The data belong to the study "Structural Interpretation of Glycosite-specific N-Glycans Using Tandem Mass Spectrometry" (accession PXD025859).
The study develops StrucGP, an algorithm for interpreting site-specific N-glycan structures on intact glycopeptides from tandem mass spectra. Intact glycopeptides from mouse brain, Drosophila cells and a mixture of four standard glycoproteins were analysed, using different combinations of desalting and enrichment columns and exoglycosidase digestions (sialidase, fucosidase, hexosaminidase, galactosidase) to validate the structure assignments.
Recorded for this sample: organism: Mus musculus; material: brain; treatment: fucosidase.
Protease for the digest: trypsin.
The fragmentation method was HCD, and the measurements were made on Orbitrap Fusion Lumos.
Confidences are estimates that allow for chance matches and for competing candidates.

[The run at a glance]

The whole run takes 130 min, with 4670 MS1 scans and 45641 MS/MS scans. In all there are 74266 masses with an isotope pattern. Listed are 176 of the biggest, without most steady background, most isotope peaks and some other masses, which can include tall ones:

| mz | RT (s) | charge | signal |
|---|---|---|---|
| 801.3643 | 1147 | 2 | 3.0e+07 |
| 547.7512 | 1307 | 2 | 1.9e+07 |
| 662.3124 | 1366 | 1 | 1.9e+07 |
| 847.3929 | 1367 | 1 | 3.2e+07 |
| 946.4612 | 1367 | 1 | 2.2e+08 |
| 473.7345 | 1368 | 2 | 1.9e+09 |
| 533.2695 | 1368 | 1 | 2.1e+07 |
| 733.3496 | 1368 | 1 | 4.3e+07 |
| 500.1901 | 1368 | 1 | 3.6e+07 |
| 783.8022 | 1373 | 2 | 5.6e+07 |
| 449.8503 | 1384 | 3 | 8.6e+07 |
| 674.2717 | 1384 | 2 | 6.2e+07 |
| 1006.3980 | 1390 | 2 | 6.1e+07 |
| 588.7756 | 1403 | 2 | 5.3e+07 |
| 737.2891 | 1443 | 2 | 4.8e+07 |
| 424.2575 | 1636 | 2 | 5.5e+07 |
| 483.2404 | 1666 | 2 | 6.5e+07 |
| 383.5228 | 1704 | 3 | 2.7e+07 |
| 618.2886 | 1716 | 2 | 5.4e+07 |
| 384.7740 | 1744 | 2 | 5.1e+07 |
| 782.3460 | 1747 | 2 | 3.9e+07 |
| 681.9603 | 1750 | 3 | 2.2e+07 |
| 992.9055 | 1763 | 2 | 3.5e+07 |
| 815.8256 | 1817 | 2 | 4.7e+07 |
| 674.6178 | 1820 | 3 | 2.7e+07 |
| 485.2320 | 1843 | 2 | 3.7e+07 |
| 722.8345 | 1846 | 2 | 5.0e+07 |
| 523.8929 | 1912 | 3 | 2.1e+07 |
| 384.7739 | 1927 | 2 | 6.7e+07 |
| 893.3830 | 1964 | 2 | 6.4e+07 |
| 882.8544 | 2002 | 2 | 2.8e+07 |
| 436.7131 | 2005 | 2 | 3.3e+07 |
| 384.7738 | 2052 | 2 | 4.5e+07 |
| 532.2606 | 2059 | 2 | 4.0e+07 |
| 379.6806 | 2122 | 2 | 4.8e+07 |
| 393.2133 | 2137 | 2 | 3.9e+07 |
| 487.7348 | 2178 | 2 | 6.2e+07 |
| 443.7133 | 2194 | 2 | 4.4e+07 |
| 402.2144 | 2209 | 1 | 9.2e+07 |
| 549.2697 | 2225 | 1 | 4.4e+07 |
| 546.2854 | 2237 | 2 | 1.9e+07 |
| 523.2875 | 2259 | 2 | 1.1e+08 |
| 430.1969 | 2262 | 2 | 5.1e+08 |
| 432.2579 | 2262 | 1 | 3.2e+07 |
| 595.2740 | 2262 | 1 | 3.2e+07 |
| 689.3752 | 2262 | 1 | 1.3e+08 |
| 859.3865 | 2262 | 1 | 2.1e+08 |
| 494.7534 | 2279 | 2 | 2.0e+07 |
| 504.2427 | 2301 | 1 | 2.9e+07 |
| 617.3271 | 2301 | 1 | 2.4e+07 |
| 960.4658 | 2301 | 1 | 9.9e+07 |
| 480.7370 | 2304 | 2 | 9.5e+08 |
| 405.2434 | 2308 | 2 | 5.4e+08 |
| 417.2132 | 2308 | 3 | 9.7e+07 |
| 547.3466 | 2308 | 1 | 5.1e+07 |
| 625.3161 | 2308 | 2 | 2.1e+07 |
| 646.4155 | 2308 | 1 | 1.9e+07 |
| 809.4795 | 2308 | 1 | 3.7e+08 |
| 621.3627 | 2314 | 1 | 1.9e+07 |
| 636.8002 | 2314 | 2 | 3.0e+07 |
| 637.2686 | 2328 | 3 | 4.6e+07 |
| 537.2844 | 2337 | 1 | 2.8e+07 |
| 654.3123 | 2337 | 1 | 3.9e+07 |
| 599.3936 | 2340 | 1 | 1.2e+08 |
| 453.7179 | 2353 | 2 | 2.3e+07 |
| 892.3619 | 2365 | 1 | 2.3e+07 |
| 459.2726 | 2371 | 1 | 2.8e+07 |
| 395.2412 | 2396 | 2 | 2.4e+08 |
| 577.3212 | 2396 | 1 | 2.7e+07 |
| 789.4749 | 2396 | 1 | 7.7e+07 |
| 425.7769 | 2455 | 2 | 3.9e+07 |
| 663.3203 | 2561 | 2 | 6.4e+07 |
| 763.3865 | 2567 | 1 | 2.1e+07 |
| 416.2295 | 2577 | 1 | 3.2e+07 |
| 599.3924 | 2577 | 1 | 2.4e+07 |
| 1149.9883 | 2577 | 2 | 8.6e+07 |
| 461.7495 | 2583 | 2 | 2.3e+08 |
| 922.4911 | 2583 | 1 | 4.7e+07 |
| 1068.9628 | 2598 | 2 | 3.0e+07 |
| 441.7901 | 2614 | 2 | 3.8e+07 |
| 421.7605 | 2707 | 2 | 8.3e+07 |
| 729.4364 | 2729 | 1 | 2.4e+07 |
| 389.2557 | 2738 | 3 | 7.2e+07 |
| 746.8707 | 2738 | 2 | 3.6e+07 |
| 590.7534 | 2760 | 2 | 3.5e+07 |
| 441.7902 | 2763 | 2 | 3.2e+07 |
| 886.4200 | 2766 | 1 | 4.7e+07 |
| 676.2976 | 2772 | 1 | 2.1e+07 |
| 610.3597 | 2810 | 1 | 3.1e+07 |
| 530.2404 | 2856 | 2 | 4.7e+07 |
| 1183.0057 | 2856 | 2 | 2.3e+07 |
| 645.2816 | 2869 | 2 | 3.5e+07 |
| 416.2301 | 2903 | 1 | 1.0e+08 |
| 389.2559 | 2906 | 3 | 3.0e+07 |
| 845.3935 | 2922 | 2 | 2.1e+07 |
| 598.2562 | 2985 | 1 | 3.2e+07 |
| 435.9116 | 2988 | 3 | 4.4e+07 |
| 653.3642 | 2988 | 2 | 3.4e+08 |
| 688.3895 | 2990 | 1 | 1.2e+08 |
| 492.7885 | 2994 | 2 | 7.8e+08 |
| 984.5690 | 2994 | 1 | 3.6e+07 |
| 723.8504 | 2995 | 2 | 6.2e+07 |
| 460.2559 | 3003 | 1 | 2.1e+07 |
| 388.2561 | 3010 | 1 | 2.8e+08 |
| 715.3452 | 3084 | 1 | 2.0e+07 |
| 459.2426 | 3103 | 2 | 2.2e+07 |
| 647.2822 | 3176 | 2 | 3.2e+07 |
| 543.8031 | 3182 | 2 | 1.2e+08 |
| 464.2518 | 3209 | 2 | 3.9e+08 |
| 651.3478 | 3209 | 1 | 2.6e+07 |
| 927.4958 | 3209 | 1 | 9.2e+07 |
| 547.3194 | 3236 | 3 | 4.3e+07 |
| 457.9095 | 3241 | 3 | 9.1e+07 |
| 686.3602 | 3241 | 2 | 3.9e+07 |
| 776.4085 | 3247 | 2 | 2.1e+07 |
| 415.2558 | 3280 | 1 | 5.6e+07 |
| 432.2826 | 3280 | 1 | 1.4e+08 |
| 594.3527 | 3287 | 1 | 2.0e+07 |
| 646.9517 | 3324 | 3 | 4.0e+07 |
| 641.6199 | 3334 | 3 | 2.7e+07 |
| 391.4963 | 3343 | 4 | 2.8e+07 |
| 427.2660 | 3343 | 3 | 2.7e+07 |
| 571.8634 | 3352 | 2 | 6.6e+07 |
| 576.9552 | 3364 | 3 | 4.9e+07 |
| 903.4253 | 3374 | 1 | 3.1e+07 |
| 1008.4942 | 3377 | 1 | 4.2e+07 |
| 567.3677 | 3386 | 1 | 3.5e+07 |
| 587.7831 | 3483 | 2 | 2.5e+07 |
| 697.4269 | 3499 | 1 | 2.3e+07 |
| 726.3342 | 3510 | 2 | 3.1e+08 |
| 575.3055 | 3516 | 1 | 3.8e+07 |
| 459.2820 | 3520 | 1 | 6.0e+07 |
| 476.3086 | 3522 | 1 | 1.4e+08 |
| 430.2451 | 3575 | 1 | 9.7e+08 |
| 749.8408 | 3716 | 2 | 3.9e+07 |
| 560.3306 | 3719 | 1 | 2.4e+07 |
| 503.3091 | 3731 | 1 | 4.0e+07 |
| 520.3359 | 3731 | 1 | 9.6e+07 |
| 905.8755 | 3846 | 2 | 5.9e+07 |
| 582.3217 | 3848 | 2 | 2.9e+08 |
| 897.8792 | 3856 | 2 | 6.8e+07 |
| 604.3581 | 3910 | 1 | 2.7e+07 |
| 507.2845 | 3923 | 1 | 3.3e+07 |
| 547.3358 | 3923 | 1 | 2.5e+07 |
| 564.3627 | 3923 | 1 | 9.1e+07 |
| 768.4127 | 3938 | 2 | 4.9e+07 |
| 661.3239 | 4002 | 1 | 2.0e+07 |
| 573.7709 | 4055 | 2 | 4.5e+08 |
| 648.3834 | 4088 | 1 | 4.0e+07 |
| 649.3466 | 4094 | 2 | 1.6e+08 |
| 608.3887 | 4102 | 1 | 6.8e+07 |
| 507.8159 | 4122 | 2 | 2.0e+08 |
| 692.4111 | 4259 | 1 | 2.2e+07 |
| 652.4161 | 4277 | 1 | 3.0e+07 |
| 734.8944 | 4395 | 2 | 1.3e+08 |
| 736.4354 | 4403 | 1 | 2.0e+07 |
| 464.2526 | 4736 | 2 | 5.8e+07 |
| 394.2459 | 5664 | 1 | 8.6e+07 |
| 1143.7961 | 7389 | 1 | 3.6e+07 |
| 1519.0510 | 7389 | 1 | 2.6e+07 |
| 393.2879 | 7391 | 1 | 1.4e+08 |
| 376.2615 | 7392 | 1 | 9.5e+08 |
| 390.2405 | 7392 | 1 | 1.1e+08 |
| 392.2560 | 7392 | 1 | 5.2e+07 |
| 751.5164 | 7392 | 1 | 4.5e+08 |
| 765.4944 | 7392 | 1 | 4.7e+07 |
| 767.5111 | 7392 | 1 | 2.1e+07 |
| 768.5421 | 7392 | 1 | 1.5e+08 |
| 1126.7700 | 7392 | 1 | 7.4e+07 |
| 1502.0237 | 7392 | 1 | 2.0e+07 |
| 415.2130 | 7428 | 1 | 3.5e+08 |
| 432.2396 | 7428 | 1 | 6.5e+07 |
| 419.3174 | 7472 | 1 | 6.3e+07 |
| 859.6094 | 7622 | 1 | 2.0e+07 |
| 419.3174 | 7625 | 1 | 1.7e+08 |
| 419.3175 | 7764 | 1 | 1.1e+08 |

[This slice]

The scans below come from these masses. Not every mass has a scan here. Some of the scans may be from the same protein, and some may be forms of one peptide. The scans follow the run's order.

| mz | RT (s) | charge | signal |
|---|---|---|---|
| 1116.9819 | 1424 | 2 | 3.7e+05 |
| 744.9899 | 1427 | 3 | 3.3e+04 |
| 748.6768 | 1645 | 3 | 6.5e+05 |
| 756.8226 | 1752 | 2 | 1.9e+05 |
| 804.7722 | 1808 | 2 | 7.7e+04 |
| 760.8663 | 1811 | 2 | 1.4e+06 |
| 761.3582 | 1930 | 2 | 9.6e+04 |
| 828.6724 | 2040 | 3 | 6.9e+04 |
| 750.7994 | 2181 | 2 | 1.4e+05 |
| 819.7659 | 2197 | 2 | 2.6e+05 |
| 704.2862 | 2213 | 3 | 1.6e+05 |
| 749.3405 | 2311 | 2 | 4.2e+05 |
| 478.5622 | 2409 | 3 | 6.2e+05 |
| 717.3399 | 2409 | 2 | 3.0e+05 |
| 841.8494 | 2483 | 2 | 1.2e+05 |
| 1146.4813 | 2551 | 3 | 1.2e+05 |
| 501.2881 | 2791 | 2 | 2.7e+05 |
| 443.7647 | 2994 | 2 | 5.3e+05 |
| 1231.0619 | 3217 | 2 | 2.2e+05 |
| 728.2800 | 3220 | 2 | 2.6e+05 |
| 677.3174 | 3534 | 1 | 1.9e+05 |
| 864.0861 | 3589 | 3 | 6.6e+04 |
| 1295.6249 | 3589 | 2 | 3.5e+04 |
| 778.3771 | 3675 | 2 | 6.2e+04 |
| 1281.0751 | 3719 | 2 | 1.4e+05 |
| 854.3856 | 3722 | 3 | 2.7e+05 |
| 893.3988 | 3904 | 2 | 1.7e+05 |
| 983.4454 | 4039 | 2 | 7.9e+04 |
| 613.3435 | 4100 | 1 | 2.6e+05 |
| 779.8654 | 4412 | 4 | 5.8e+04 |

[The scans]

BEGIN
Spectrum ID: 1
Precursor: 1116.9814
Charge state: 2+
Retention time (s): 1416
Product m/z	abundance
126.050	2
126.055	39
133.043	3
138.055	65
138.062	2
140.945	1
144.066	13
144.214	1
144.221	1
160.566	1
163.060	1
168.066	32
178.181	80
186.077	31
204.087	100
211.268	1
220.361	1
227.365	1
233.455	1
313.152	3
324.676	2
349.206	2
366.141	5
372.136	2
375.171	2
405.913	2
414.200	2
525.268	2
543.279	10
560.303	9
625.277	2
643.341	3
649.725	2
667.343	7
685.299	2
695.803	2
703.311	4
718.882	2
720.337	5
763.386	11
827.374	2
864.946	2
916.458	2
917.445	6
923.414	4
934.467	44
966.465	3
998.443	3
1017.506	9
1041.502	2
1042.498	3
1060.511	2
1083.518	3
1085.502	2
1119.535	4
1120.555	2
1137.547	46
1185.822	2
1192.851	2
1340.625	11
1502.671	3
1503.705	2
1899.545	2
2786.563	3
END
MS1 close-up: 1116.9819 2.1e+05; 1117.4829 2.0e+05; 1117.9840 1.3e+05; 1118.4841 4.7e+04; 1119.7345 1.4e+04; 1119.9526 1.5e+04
Top hit: TLC[Carbamidomethyl]PN[Glycan:HexNAc4Hex3]TTK (very likely)
Source protein: Metabotropic glutamate receptor 3 (Grm3, Q9QYS2)
Interpreted peaks:
HexNAc	204.087
HexNAc fragment	138.055
Y1	1137.547
Y0	934.467
HexNAc-2H2O	168.066
HexNAc-H2O	186.077
HexNAc fragment	144.066
Y2	1340.625
y5-NH3	543.279
y5	560.303
y6	720.337
HexHexNAc	366.141
y6-NH3	703.311
PNT internal	313.152
immonium C(cam)	133.043
Y3	1502.671
C[Carbamidomethyl]PN internal	372.136
b3	375.171
PNTT internal	414.200
y3	349.206

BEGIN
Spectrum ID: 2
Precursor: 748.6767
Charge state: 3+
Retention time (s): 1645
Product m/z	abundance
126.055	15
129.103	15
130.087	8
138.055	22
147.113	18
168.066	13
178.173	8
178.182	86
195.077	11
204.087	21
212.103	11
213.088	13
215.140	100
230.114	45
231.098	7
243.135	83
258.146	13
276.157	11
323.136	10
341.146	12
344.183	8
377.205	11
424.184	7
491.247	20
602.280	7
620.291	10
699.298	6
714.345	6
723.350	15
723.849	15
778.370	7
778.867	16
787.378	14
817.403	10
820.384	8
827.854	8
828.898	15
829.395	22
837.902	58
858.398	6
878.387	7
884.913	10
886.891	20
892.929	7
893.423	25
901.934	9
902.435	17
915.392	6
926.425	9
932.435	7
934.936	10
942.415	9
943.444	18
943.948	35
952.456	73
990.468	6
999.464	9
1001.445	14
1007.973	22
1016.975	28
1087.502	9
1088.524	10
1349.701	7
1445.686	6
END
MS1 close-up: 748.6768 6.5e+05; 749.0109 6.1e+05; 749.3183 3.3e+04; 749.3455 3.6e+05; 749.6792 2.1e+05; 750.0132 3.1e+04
Top hit: IETQTQEEVRDS[Phospho]KENTEK (near certain)
Source protein: Secretogranin-2 (Scg2, Q03517)
Interpreted peaks:
a2	215.140
b2	243.135
y16-H3PO4^2	952.456
y14-H3PO4^2	837.902
TQ internal	230.114
y17-H3PO4^2	1016.975
y14^2	886.891
y4	491.247
y1	147.113
y15-H3PO4^2+i	902.435
y12-H3PO4^2+i	723.849
y1-H2O	129.103
y12-H3PO4^2	723.350
y13-H3PO4^2	787.378
y16^2	1001.445
ET-H2O internal	213.088
y2-H2O	258.146
TQ-H2O internal	212.103
y2	276.157
y3	377.205
y7-H3PO4	817.403
y5	620.291
y15-H3PO4^2	901.934
b8-NH3	942.415
y13-NH3^2	827.854
b3	344.183
y1-NH3	130.087
y5-H2O	602.280
y8-H3PO4	932.435
ET internal	231.098
y11-NH3^2	699.298
y7	915.392
y12-H3PO4	1445.686

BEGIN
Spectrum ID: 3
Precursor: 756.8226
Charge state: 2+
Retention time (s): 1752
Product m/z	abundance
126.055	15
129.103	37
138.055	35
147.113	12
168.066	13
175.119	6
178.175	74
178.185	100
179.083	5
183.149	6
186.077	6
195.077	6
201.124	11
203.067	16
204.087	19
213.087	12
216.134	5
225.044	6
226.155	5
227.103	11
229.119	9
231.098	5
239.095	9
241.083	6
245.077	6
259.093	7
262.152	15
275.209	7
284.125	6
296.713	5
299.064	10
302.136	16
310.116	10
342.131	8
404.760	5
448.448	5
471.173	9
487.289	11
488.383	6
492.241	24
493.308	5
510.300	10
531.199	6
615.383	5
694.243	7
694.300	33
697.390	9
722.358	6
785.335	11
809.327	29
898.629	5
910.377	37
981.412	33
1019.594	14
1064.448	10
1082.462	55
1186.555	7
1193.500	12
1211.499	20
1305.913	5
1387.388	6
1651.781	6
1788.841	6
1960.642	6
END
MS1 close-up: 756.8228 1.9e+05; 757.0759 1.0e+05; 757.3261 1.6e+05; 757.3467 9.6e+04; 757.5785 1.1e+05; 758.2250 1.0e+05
Top hit: SDVETATDSDTESR (near certain)
Source protein: Disks large-associated protein 2 (Dlgap2, Q8BJ42)
Interpreted peaks:
y10	1082.462
y8	910.377
y6	694.300
y9	981.412
y7	809.327
y4	492.241
y11	1211.499
b2	203.067
b3	302.136
y2	262.152
y11-H2O	1193.500
y10-H2O	1064.448
y1	175.119
b3-H2O	284.125

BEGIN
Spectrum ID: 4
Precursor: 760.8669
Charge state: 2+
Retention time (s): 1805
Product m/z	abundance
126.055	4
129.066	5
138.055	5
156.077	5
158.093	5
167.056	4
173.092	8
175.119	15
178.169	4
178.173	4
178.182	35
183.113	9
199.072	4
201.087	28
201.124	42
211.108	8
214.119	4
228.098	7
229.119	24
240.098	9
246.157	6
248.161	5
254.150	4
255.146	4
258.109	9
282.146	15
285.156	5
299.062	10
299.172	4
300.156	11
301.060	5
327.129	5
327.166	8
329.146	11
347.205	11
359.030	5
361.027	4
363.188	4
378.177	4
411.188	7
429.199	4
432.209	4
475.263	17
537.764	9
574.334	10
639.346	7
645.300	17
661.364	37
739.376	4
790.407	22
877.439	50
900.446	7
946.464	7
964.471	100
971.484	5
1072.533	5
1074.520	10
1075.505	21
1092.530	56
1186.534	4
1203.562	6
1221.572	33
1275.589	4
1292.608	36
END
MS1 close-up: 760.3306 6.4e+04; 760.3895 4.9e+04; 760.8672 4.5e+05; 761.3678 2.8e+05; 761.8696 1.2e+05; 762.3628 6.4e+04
Top hit: EVAEQSSESVQTAR (near certain)
Source protein: Epsin-2 (Epn2, Q8CHU3)
Interpreted peaks:
y9	964.471
y10	1092.530
y8	877.439
a2	201.124
y6	661.364
y12	1292.608
y11	1221.572
AE internal	201.087
b2	229.119
y7	790.407
y10-NH3	1075.505
y4	475.263
y1	175.119
b3-H2O	282.146
b3	300.156
y3	347.205
AEQ internal	329.146
y5	574.334
y10-H2O	1074.520
EQ-H2O internal	240.098
EQ internal	258.109
y10-H2O^2	537.764
b2-H2O	211.108
TA internal	173.092
y9-H2O	946.464
b4-H2O	411.188
y2	246.157
y11-H2O	1203.562
y1-NH3	158.093
b4	429.199

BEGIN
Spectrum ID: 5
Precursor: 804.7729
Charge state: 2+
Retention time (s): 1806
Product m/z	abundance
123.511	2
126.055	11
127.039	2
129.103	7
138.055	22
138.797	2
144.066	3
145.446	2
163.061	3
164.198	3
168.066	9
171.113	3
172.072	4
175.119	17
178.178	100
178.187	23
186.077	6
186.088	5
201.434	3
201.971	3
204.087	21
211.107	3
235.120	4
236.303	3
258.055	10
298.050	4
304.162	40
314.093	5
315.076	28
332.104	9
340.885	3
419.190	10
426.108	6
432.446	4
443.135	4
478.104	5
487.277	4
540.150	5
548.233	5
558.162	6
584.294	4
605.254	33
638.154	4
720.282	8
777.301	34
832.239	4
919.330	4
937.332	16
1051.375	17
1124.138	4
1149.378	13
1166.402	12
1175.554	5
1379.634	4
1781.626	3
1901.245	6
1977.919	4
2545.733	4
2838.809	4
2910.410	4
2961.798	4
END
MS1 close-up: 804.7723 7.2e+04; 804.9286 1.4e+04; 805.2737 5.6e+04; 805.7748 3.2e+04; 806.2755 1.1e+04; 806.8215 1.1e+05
Top hit: C[Carbamidomethyl]NGQ[Ammonia-loss]DNC[Carbamidomethyl]GDGEDER (toss-up); else C[Carbamidomethyl]N[Ammonia-loss]GQDNC[Carbamidomethyl]GDGEDER (long shot)
Source protein: Prolow-density lipoprotein receptor-related protein 1 (Lrp1, Q91ZX7), if the peptide is right
Interpreted peaks (top candidate):
y2	304.162
y7	777.301
y5	605.254
b3-NH3	315.076
y9	1051.375
y1	175.119
y8	937.332
y10-NH3	1149.378
y10	1166.402
y3	419.190
b2-NH3	258.055
b3	332.104
y6	720.282
b5	558.162
b4-NH3	426.108
b3-H2O	314.093
b5-H2O	540.150
y4	548.233
b4	443.135
y8-H2O	919.330
b7	832.239
NG internal	172.072

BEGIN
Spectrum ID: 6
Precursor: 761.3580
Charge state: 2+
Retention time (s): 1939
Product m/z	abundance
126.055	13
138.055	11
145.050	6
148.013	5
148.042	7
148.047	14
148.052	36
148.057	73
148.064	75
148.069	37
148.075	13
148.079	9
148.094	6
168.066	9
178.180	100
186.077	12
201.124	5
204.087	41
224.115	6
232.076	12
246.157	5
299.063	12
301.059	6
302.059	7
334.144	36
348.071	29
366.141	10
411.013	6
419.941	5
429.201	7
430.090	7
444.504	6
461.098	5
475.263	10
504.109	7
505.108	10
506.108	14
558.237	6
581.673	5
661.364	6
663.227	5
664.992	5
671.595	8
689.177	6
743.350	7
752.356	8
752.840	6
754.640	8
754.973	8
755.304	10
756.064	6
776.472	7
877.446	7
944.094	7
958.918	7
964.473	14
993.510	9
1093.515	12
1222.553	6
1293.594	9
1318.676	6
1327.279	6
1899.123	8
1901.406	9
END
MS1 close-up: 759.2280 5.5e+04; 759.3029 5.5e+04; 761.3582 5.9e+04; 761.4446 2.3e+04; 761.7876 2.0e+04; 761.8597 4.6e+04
Against scan 4, this peptide measures about 0.98 Da heavier. Recurring here: scan 4's b4, y2, y4, y6, y8 and y9. Shifted by that mass: that scan's y10 to 1093.515, y11 to 1222.553, y12 to 1293.594.
Top hit: EVAEQ[Deamidated]SSESVQTAR (very likely)
Source protein: Epsin-2 (Epn2, Q8CHU3)
Interpreted peaks:
y9	964.473
y10	1093.515
y4	475.263
y12	1293.594
precursor-H2O^2	752.356
b4	429.201
y8	877.446
y6	661.364
precursor-NH3^2	752.840
b5	558.237
y11	1222.553
a2	201.124
y2	246.157

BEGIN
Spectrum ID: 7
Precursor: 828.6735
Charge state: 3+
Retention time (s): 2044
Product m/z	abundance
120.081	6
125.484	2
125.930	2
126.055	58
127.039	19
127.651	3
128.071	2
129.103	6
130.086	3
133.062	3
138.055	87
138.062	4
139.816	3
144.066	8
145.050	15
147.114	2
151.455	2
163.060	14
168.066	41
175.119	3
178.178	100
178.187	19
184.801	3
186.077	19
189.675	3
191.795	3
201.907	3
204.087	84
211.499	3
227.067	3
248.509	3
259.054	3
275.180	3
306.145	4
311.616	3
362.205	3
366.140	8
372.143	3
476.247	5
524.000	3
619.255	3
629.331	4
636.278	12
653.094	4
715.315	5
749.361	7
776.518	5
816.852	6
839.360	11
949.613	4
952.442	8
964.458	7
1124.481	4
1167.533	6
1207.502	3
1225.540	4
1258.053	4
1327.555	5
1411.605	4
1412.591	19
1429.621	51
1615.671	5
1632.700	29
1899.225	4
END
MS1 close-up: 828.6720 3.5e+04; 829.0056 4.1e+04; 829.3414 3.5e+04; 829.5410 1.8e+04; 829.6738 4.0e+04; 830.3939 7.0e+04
Top hit: FGTC[Carbamidomethyl]SQLC[Carbamidomethyl]N[Glycan:HexNAc2Hex4]NTK (very likely)
Source protein: Prolow-density lipoprotein receptor-related protein 1 (Lrp1, Q91ZX7)
Interpreted peaks:
HexNAc fragment	138.055
HexNAc	204.087
Y0	1429.621
HexNAc-2H2O	168.066
Y1	1632.700
HexNAc-H2O	186.077
y5	636.278
HexNAc fragment	144.066
HexHexNAc	366.140
y8	964.458
y6	749.361
Y1^2	816.852
y1-H2O	129.103
immonium F	120.081
y4	476.247
Y0^2	715.315
b3	306.145
y10	1225.540
y9	1124.481
y3	362.205
y5-NH3	619.255
y1-NH3	130.086
y1	147.114

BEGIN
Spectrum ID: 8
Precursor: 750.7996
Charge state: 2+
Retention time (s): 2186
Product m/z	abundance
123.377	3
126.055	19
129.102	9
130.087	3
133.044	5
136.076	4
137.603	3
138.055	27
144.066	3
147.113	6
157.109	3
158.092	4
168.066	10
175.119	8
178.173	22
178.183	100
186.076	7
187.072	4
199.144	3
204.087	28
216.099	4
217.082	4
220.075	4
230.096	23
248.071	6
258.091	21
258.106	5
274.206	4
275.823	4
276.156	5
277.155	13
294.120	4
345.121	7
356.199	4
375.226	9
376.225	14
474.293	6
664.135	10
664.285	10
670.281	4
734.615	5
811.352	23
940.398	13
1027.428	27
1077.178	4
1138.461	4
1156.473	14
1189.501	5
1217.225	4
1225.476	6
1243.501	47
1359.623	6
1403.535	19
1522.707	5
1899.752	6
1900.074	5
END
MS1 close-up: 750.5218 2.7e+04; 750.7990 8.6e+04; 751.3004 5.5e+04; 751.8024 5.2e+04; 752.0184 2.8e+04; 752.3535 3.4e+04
Top hit: PC[Carbamidomethyl]SESEFSC[Carbamidomethyl]ANGR (near certain)
Source protein: Prolow-density lipoprotein receptor-related protein 1 (Lrp1, Q91ZX7)
Interpreted peaks:
y11	1243.501
y9	1027.428
y7	811.352
a2	230.096
b2	258.091
y12	1403.535
y10	1156.473
y8	940.398
y6	664.285
y1	175.119
b3	345.121
immonium C(cam)	133.044
y10-H2O	1138.461
y1-NH3	158.092
y1-H2O	157.109

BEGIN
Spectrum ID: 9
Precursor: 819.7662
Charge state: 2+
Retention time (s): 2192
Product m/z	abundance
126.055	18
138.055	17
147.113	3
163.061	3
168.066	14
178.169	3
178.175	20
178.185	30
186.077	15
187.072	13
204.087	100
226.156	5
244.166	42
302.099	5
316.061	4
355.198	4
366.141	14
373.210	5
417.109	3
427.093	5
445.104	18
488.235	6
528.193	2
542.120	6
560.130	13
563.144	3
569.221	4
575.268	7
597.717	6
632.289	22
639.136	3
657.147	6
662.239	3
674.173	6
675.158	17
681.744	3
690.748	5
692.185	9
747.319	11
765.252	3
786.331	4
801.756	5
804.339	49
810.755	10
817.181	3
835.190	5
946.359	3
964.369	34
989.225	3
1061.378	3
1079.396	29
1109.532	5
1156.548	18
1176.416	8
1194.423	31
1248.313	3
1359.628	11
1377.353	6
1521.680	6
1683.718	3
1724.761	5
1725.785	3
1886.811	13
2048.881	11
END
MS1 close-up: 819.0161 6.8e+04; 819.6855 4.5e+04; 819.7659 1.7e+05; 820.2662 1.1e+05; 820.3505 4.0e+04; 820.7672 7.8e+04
Top hit: C[Pyro-carbamidomethyl]DGEDDC[Carbamidomethyl]GDGSDEPK (likely)
Source protein: Prolow-density lipoprotein receptor-related protein 1 (Lrp1, Q91ZX7), if the peptide is right
Interpreted peaks:
y8	804.339
y2	244.166
y9	964.369
y11	1194.423
y10	1079.396
y6	632.289
b4	445.104
b6	675.158
GE internal	187.072
b5	560.130
y7	747.319
precursor-H2O^2	810.755
y11-H2O	1176.416
y5	575.268
b6-H2O	657.147
y11^2	597.717
y4	488.235
b13-H2O	1377.353
b5-H2O	542.120
y13^2	690.748
b4-H2O	427.093
b7	835.190
DGE internal	302.099
y2-H2O	226.156
y3	373.210
b3	316.061
y8-H2O	786.331
y3-H2O	355.198
b7-H2O	817.181
y10-H2O	1061.378
y13-H2O^2	681.744
b12-H2O	1248.313
y9-H2O	946.359
y1	147.113
a4	417.109
b9-H2O	989.225
y12^2	662.239

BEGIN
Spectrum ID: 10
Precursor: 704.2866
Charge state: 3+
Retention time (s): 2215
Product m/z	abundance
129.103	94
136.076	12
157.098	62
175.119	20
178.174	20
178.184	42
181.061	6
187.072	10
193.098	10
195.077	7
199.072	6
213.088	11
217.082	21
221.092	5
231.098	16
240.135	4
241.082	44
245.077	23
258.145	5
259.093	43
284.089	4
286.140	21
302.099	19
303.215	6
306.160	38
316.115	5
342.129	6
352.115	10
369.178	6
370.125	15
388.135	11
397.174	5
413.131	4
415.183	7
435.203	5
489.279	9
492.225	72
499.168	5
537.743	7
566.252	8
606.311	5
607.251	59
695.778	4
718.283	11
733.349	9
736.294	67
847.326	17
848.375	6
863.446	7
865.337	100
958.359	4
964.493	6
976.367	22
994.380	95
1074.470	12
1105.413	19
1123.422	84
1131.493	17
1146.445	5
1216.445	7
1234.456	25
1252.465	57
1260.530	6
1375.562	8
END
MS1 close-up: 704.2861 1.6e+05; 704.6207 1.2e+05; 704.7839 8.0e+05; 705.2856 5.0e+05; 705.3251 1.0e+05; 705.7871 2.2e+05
Top hit: DEGYEAADEGPEDEDGEKR (very likely)
Source protein: Protein spire homolog 1 (Spire1, Q52KF3)
Interpreted peaks:
b2	245.077
a2	217.082
y1	175.119
b3	302.099
y10	1131.493
y9	1074.470
immonium Y	136.076
y4	489.279
y6	733.349
y10^2	566.252
y12	1375.562
y9^2	537.743
y11	1260.530
y2	303.215
y7	848.375
b3-H2O	284.089

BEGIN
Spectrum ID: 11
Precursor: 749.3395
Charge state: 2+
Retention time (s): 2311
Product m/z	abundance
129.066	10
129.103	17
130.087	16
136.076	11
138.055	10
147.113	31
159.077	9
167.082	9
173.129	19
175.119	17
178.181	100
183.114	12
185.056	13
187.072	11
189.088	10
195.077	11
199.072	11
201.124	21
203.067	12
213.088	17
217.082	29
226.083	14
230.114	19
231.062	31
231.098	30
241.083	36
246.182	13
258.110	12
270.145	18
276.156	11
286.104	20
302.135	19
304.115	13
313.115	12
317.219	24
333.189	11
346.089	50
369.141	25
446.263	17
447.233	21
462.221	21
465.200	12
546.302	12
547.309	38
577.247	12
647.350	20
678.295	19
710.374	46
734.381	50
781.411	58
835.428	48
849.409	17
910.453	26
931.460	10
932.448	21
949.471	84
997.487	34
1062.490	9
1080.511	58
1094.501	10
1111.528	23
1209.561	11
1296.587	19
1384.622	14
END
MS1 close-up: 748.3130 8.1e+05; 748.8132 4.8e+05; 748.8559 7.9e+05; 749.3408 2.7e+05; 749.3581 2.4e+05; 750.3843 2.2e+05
Top hit: EEQNSEAYTEAVK (near certain)
Source protein: Beta-soluble NSF attachment protein (Napb, P28663)
Interpreted peaks:
y7	781.411
y6	710.374
y5	547.309
b2-H2O	241.083
y9	997.487
y1	147.113
a2	231.098
y8	910.453
b3-H2O	369.141
y3	317.219
y10	1111.528
TEA internal	302.135
y1-H2O	129.103
y4	446.263
y1-NH3	130.087
y2	246.182
EAYT internal	465.200
immonium Y	136.076
y10-NH3	1094.501

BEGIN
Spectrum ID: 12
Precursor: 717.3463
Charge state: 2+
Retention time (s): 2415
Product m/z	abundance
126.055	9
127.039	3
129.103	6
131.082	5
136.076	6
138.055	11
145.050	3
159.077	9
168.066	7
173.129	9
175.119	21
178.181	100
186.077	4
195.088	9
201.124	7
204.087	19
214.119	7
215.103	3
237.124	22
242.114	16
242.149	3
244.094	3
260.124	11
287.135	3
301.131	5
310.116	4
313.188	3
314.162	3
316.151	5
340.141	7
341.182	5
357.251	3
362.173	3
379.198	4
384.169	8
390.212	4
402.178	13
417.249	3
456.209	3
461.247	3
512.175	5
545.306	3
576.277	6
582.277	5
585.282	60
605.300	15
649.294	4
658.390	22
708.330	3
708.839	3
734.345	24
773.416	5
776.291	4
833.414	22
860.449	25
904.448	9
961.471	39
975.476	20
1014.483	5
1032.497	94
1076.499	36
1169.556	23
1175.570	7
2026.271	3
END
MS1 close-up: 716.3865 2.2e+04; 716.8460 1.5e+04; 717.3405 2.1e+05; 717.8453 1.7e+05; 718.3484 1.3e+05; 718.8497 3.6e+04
Top hit: TYHGDSDLQLER (very likely)
Source protein: Tubulin beta-4B chain (Tubb4b, P68372) (or a close relative)
Interpreted peaks:
y9	1032.497
y10^2	585.282
y7	860.449
y10	1169.556
a2	237.124
y5	658.390
y1	175.119
y8	975.476
b3	402.178
HG internal	195.088
b3-H2O	384.169
y10-H2O^2	576.277
immonium Y	136.076
YH internal	301.131
y9-H2O	1014.483
SDL internal	316.151
y6	773.416
HGD internal	310.116
b7	776.291
y3	417.249
precursor-H2O^2	708.330
LQ internal	242.149
y2-NH3	287.135
y4	545.306

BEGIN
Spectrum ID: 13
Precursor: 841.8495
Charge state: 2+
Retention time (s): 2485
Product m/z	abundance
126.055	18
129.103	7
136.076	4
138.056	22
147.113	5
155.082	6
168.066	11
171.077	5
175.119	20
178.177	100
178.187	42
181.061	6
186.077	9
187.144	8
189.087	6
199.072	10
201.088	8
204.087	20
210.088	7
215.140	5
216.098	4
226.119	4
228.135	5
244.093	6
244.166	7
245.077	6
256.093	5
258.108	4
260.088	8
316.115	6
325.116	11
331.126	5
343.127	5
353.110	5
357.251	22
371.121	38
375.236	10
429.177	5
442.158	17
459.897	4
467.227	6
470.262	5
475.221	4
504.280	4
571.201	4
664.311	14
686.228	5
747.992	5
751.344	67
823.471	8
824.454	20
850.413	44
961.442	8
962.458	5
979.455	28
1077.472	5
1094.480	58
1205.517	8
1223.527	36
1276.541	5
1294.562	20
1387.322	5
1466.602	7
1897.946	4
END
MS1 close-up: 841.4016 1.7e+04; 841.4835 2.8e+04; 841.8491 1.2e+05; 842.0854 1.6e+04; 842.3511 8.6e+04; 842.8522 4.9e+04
Top hit: ESGDAEDEVSC[Carbamidomethyl]ETVR (near certain)
Source protein: Regulator of microtubule dynamics protein 3 (Rmdn3, Q3UJU9)
Interpreted peaks:
y6	751.344
y9	1094.480
y7	850.413
b4-H2O	371.121
y10	1223.527
y8	979.455
y11	1294.562
y1	175.119
b5-H2O	442.158
y5	664.311
y3	375.236
b2-H2O	199.072
y8-H2O	961.442
SGD internal	260.088
AE internal	201.088
y10-H2O	1205.517
y13	1466.602
GDA internal	244.093
ED internal	245.077
a2	189.087
DAE internal	316.115
b3-H2O	256.093
b7-H2O	686.228
y11-H2O	1276.541
SGDA internal	331.126
b6-H2O	571.201
y4	504.280

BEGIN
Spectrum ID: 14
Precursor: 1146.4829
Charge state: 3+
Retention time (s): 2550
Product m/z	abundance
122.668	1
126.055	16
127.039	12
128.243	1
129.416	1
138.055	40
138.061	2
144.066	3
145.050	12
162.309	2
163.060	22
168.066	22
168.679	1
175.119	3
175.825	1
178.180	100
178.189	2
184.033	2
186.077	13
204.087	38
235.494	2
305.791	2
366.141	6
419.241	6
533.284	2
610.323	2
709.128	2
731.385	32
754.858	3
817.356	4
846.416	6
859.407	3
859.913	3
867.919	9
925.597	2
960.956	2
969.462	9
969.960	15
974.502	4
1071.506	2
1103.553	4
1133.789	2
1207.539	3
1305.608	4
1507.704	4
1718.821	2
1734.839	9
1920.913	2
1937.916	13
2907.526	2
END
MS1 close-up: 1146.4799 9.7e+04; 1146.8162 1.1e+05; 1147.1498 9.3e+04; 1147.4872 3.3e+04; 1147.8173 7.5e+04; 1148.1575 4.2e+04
Top hit: IN[Glycan:HexNAc2Hex8]TTSDEKDPTNPFR (very likely)
Source protein: Disintegrin and metalloproteinase domain-containing protein 10 (Adam10, O35598)
Interpreted peaks:
HexNAc fragment	138.055
HexNAc	204.087
y6	731.385
HexNAc-2H2O	168.066
Y1^2+i	969.960
Y1	1937.916
HexNAc-H2O	186.077
Y0^2	867.919
Y1^2	969.462
Y0	1734.839
y3	419.241
y7	846.416
HexHexNAc	366.141
y8	974.502
y9	1103.553
y13	1507.704
y11	1305.608
y1	175.119
HexNAc fragment	144.066
y4	533.284

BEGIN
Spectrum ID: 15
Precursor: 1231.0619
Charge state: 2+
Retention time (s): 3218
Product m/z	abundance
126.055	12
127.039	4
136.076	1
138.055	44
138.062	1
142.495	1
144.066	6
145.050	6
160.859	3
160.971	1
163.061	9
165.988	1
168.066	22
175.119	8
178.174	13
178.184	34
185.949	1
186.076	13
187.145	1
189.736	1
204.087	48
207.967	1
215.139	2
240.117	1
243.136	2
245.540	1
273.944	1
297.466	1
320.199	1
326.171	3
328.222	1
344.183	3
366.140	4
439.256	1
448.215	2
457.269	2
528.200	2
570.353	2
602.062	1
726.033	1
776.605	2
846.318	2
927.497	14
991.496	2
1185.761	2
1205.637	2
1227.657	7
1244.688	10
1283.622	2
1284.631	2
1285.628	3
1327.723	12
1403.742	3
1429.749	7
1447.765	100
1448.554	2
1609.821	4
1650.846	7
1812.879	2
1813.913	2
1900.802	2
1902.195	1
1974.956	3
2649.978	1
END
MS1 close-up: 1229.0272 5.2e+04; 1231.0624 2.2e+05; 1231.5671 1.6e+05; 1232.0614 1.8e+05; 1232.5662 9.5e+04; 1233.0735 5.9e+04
Top hit: IETILLN[Glycan:HexNAc2Hex5]GTDR (very likely)
Source protein: Prolow-density lipoprotein receptor-related protein 1 (Lrp1, Q91ZX7)
Interpreted peaks:
Y1	1447.765
HexNAc	204.087
HexNAc fragment	138.055
HexNAc-2H2O	168.066
HexNAc-H2O	186.076
Y0	1244.688
y1	175.119
Y2	1650.846
HexNAc fragment	144.066
HexHexNAc	366.140
b3-H2O	326.171
b3	344.183
Y4	1974.956
y4	448.215
a2	215.139
b2	243.136
b4	457.269
b5	570.353
Hex2HexNAc	528.200
b4-H2O	439.256
TIL internal	328.222

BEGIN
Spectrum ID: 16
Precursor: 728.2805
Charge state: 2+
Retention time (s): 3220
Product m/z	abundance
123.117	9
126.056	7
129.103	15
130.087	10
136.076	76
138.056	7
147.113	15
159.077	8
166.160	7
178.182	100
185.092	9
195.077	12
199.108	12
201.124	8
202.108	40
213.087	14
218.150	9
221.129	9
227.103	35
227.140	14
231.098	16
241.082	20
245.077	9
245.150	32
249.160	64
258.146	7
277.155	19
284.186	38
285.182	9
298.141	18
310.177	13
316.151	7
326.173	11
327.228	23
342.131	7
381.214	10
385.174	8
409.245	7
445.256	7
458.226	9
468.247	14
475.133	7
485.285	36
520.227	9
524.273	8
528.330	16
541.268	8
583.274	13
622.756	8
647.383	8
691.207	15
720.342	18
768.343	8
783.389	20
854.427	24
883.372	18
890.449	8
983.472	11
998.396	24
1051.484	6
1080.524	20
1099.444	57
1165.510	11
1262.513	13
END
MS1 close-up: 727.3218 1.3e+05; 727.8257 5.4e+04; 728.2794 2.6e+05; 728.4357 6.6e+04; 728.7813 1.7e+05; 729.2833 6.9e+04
Top hit: LYT[Phospho]DDEDDVYK (likely); else LY[Phospho]TDDEDDVYK (long shot)
Source protein: Secretogranin-2 (Scg2, Q03517)
Interpreted peaks (top candidate):
immonium Y	136.076
a2	249.160
y8	998.396
b2	277.155
y7	883.372
y1-H2O	129.103
y1	147.113
y2	310.177
y1-NH3	130.087
y6	768.343
y4	524.273
y10-H3PO4^2	622.756
DDED internal	475.133
y3	409.245

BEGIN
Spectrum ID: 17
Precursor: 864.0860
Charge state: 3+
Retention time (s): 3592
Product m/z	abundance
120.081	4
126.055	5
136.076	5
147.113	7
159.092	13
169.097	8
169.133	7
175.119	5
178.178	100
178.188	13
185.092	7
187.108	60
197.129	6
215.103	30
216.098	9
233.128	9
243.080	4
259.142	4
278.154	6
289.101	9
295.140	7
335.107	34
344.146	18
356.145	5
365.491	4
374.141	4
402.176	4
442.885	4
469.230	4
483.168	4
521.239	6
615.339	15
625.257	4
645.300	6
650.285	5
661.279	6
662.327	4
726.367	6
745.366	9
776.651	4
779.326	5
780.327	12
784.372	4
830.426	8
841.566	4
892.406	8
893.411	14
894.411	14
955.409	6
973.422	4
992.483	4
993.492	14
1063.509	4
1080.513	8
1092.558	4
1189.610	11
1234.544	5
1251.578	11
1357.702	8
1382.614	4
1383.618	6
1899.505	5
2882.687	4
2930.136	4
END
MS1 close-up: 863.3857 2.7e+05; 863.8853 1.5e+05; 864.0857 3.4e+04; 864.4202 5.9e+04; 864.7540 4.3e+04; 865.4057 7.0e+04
Top hit: SAGASGETPSQPYPAPVYSQPEELK (very likely)
Source protein: Membrane-associated guanylate kinase, WW and PDZ domain-containing protein 2 (Magi2, Q9WVQ1)
Interpreted peaks:
y5	615.339
y8	993.492
y10	1189.610
b3	216.098
y7	830.426
y12	1357.702
y1	147.113
b15-H2O	1383.618
b8	661.279
b11-H2O	955.409
y6-NH3	726.367
immonium Y	136.076
b11	973.422
y9	1092.558

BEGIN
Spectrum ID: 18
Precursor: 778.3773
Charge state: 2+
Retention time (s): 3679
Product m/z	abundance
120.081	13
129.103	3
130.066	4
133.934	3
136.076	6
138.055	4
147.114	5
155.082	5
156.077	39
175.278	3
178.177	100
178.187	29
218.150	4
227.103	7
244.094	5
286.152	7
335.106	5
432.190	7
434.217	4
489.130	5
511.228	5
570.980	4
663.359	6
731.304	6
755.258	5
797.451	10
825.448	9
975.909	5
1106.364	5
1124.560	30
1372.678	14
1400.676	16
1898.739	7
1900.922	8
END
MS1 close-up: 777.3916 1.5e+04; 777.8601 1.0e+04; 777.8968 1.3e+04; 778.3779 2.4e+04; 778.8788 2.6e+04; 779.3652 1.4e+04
Top hit: ERPEISLPSDFEH (likely)
Source protein: Serine/threonine-protein kinase PAK 3 (Pak3, Q61036) (or a close relative), if the peptide is right
Interpreted peaks:
y1	156.077
b10	1124.560
b12	1400.676
a12	1372.678
immonium F	120.081
a7	797.451
b7	825.448
b2	286.152
y3	432.190
y6	731.304

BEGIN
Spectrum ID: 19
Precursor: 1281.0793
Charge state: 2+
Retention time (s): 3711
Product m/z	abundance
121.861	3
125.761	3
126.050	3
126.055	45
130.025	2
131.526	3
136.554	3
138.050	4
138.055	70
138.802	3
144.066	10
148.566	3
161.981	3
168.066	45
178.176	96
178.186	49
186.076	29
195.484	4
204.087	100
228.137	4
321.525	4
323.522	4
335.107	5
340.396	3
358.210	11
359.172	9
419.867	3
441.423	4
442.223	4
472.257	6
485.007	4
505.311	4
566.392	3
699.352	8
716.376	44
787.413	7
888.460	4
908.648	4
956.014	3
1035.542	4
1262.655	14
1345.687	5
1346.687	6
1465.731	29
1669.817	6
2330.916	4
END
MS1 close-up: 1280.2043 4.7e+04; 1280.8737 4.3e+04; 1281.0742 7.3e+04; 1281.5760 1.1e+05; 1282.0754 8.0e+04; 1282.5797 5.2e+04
Top hit: INFTAPFNPNK plus an N-glycan near 1298 Da; its composition is open (very likely)
Source protein: Metabotropic glutamate receptor 3 (Grm3, Q9QYS2)
Interpreted peaks:
HexNAc	204.087
HexNAc fragment	138.055
HexNAc-2H2O	168.066
y6	716.376
HexNAc-H2O	186.076
Y1	1465.731
Y0	1262.655
y3	358.210
HexNAc fragment	144.066
PFN internal	359.172
y6-NH3	699.352
y7	787.413
y4	472.257
y8	888.460
b2	228.137

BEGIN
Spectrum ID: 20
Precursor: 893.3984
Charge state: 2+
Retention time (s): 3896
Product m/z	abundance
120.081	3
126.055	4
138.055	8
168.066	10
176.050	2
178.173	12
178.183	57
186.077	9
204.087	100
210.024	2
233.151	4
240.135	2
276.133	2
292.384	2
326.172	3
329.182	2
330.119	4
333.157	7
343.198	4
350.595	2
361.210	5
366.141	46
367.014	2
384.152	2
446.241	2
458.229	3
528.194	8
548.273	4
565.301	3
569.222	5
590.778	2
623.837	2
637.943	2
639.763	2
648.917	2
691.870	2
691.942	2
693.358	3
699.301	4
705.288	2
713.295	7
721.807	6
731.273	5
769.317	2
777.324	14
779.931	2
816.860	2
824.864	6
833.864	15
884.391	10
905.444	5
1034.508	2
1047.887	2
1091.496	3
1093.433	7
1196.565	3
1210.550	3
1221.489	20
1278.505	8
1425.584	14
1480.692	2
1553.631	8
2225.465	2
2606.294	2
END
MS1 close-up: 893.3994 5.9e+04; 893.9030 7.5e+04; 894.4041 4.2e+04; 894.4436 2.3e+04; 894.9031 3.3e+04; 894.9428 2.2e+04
Top hit: KEAESC[Carbamidomethyl]DC[Carbamidomethyl]LQGFQLT (near certain)
Source protein: Tubulin beta-4B chain (Tubb4b, P68372) (or a close relative)
Interpreted peaks:
b10	1221.489
b14^2	833.864
b13^2	777.324
b12	1425.584
precursor-H2O^2	884.391
b11	1278.505
b13	1553.631
b12^2	713.295
b9	1093.433
QGF internal	333.157
b14-H2O^2	824.864
y3	361.210
y2	233.151
y3-H2O	343.198
y5-NH3	548.273
b4	458.229
y6	693.358
immonium F	120.081
y5	565.301
b11^2	639.763
LQGF internal	446.241
b2-H2O	240.135
b6	705.288
b3	329.182

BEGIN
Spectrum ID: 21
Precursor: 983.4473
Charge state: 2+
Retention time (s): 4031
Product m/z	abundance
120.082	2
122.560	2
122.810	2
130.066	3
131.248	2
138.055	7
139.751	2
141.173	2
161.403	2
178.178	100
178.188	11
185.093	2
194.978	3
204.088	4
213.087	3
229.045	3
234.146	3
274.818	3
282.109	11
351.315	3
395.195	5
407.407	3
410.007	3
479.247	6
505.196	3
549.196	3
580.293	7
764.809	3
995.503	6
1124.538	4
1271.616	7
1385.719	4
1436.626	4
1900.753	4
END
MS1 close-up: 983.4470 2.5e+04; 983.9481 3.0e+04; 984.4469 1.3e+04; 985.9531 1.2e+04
Top hit: TT[Phospho]SPDLFESQSLTSASSK (toss-up); else T[Phospho]TSPDLFESQSLTSASSK (long shot); else TTS[Phospho]PDLFESQSLTSASSK (long shot)
Source protein: Epsin-2 (Epn2, Q8CHU3)
Interpreted peaks (top candidate):
y12	1271.616
y6	580.293
y10	995.503
y5	479.247
y11	1124.538
y2	234.146
b2-H3PO4	185.093
immonium F	120.082

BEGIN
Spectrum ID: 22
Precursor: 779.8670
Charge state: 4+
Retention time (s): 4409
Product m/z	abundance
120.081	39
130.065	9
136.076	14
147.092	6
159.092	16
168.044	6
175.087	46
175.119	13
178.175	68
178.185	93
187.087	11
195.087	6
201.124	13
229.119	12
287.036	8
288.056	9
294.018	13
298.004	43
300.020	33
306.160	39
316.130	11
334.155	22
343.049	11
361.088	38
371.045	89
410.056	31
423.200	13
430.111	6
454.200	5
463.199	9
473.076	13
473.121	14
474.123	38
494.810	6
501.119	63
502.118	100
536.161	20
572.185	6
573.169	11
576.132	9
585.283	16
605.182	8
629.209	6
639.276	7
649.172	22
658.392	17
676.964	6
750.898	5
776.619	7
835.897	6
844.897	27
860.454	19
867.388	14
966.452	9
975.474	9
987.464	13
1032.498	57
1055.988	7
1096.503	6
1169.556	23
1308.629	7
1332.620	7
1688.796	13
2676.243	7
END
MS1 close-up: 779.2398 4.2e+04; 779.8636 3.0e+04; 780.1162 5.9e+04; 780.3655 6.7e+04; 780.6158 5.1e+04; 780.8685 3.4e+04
Relative to scan 12, this peptide measures about 1682.76 Da heavier. Shared peaks include scan 12's y1, y5, y7, y8, y9, y10 and y10^2.
Top hit: FWEVISDEHGIDPTGTYHGDSDLQLER (very likely)
Source protein: Tubulin beta-4B chain (Tubb4b, P68372) (or a close relative)
Interpreted peaks:
y9	1032.498
a2	306.160
immonium F	120.081
y15^2	844.897
y10	1169.556
b2	334.155
y7	860.454
y5	658.392
y10^2	585.283
immonium W	159.092
immonium Y	136.076
HGID internal	423.200
y15	1688.796
y1	175.119
y18^2	987.464
y8	975.474
b3	463.199
y19^2	1055.988
y11	1332.620
y15-H2O^2	835.897

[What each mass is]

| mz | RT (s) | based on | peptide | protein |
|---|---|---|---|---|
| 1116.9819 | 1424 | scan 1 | TLC[Carbamidomethyl]PN[Glycan:HexNAc4Hex3]TTK | Grm3 |
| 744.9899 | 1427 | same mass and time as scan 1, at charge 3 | TLC[Carbamidomethyl]PN[Glycan:HexNAc4Hex3]TTK | Grm3 |
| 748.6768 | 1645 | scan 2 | IETQTQEEVRDS[Phospho]KENTEK | Scg2 |
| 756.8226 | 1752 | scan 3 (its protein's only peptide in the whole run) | SDVETATDSDTESR | Dlgap2 (rests on one peptide) |
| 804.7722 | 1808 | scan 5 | C[Carbamidomethyl]NGQ[Ammonia-loss]DNC[Carbamidomethyl]GDGEDER (only a guess) | Lrp1, if the peptide is right |
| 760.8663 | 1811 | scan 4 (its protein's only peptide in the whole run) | EVAEQSSESVQTAR | Epn2 (rests on one peptide) |
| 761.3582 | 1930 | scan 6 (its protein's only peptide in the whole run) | EVAEQ[Deamidated]SSESVQTAR | Epn2 (rests on one peptide) |
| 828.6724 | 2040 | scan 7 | FGTC[Carbamidomethyl]SQLC[Carbamidomethyl]N[Glycan:HexNAc2Hex4]NTK | Lrp1 |
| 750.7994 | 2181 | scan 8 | PC[Carbamidomethyl]SESEFSC[Carbamidomethyl]ANGR | Lrp1 |
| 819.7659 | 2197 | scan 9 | C[Pyro-carbamidomethyl]DGEDDC[Carbamidomethyl]GDGSDEPK (uncertain) | Lrp1, if the peptide is right |
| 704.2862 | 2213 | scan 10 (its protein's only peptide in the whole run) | DEGYEAADEGPEDEDGEKR | Spire1 (rests on one peptide) |
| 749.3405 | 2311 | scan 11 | EEQNSEAYTEAVK | Napb |
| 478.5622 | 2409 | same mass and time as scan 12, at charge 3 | TYHGDSDLQLER | Tubb4b (or a close relative) |
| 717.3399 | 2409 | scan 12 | TYHGDSDLQLER | Tubb4b (or a close relative) |
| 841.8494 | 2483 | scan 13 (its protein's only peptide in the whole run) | ESGDAEDEVSC[Carbamidomethyl]ETVR | Rmdn3 (rests on one peptide) |
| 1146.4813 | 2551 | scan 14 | IN[Glycan:HexNAc2Hex8]TTSDEKDPTNPFR | Adam10 |
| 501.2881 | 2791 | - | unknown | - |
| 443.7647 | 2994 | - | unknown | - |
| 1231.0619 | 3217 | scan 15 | IETILLN[Glycan:HexNAc2Hex5]GTDR | Lrp1 |
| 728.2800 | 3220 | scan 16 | LYT[Phospho]DDEDDVYK (site uncertain) | Scg2 |
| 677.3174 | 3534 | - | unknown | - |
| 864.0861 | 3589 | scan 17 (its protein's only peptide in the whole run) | SAGASGETPSQPYPAPVYSQPEELK | Magi2 (rests on one peptide) |
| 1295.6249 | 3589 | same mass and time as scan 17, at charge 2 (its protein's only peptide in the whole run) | SAGASGETPSQPYPAPVYSQPEELK | Magi2 (rests on one peptide) |
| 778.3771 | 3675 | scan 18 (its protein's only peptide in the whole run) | ERPEISLPSDFEH (uncertain) | Pak3 (or a close relative), if the peptide is right (rests on one peptide) |
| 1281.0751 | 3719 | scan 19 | INFTAPFNPNK with an N-glycan of about 1298 Da, composition not settled | Grm3 |
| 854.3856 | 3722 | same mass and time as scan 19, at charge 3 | INFTAPFNPNK plus an N-glycan near 1298 Da; its composition is open | Grm3 |
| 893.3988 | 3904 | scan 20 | KEAESC[Carbamidomethyl]DC[Carbamidomethyl]LQGFQLT | Tubb4b (or a close relative) |
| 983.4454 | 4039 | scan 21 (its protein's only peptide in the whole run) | TT[Phospho]SPDLFESQSLTSASSK (site uncertain) | Epn2 (rests on one peptide) |
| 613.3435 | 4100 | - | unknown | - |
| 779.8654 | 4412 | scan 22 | FWEVISDEHGIDPTGTYHGDSDLQLER | Tubb4b (or a close relative) |

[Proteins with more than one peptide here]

- Scans 1 and 19: 2 peptides of Metabotropic glutamate receptor 3 (Grm3, Q9QYS2). These scans cover residues 410-417 and 438-448 of its 879 residues.
- Scans 2 and 16: 2 peptides of Secretogranin-2 (Scg2, Q03517). These scans cover residues 227-237 and 259-276 of its 617 residues.
- Scans 4, 6 and 21: 2 peptides of Epsin-2 (Epn2, Q8CHU3). These scans cover residues 232-245 and 441-458 of its 595 residues.
- Scans 7, 8 and 15: 3 peptides of Prolow-density lipoprotein receptor-related protein 1 (Lrp1, Q91ZX7). These scans cover residues 724-734, 3575-3587 and 3832-3843 of its 4545 residues. Scans 5 and 9 may belong here too.
- Scans 12, 20 and 22: 3 peptides of Tubulin beta-4B chain (Tubb4b, P68372). These scans cover residues 20-46 and 122-136 of its 445 residues. Each could also come from a close relative.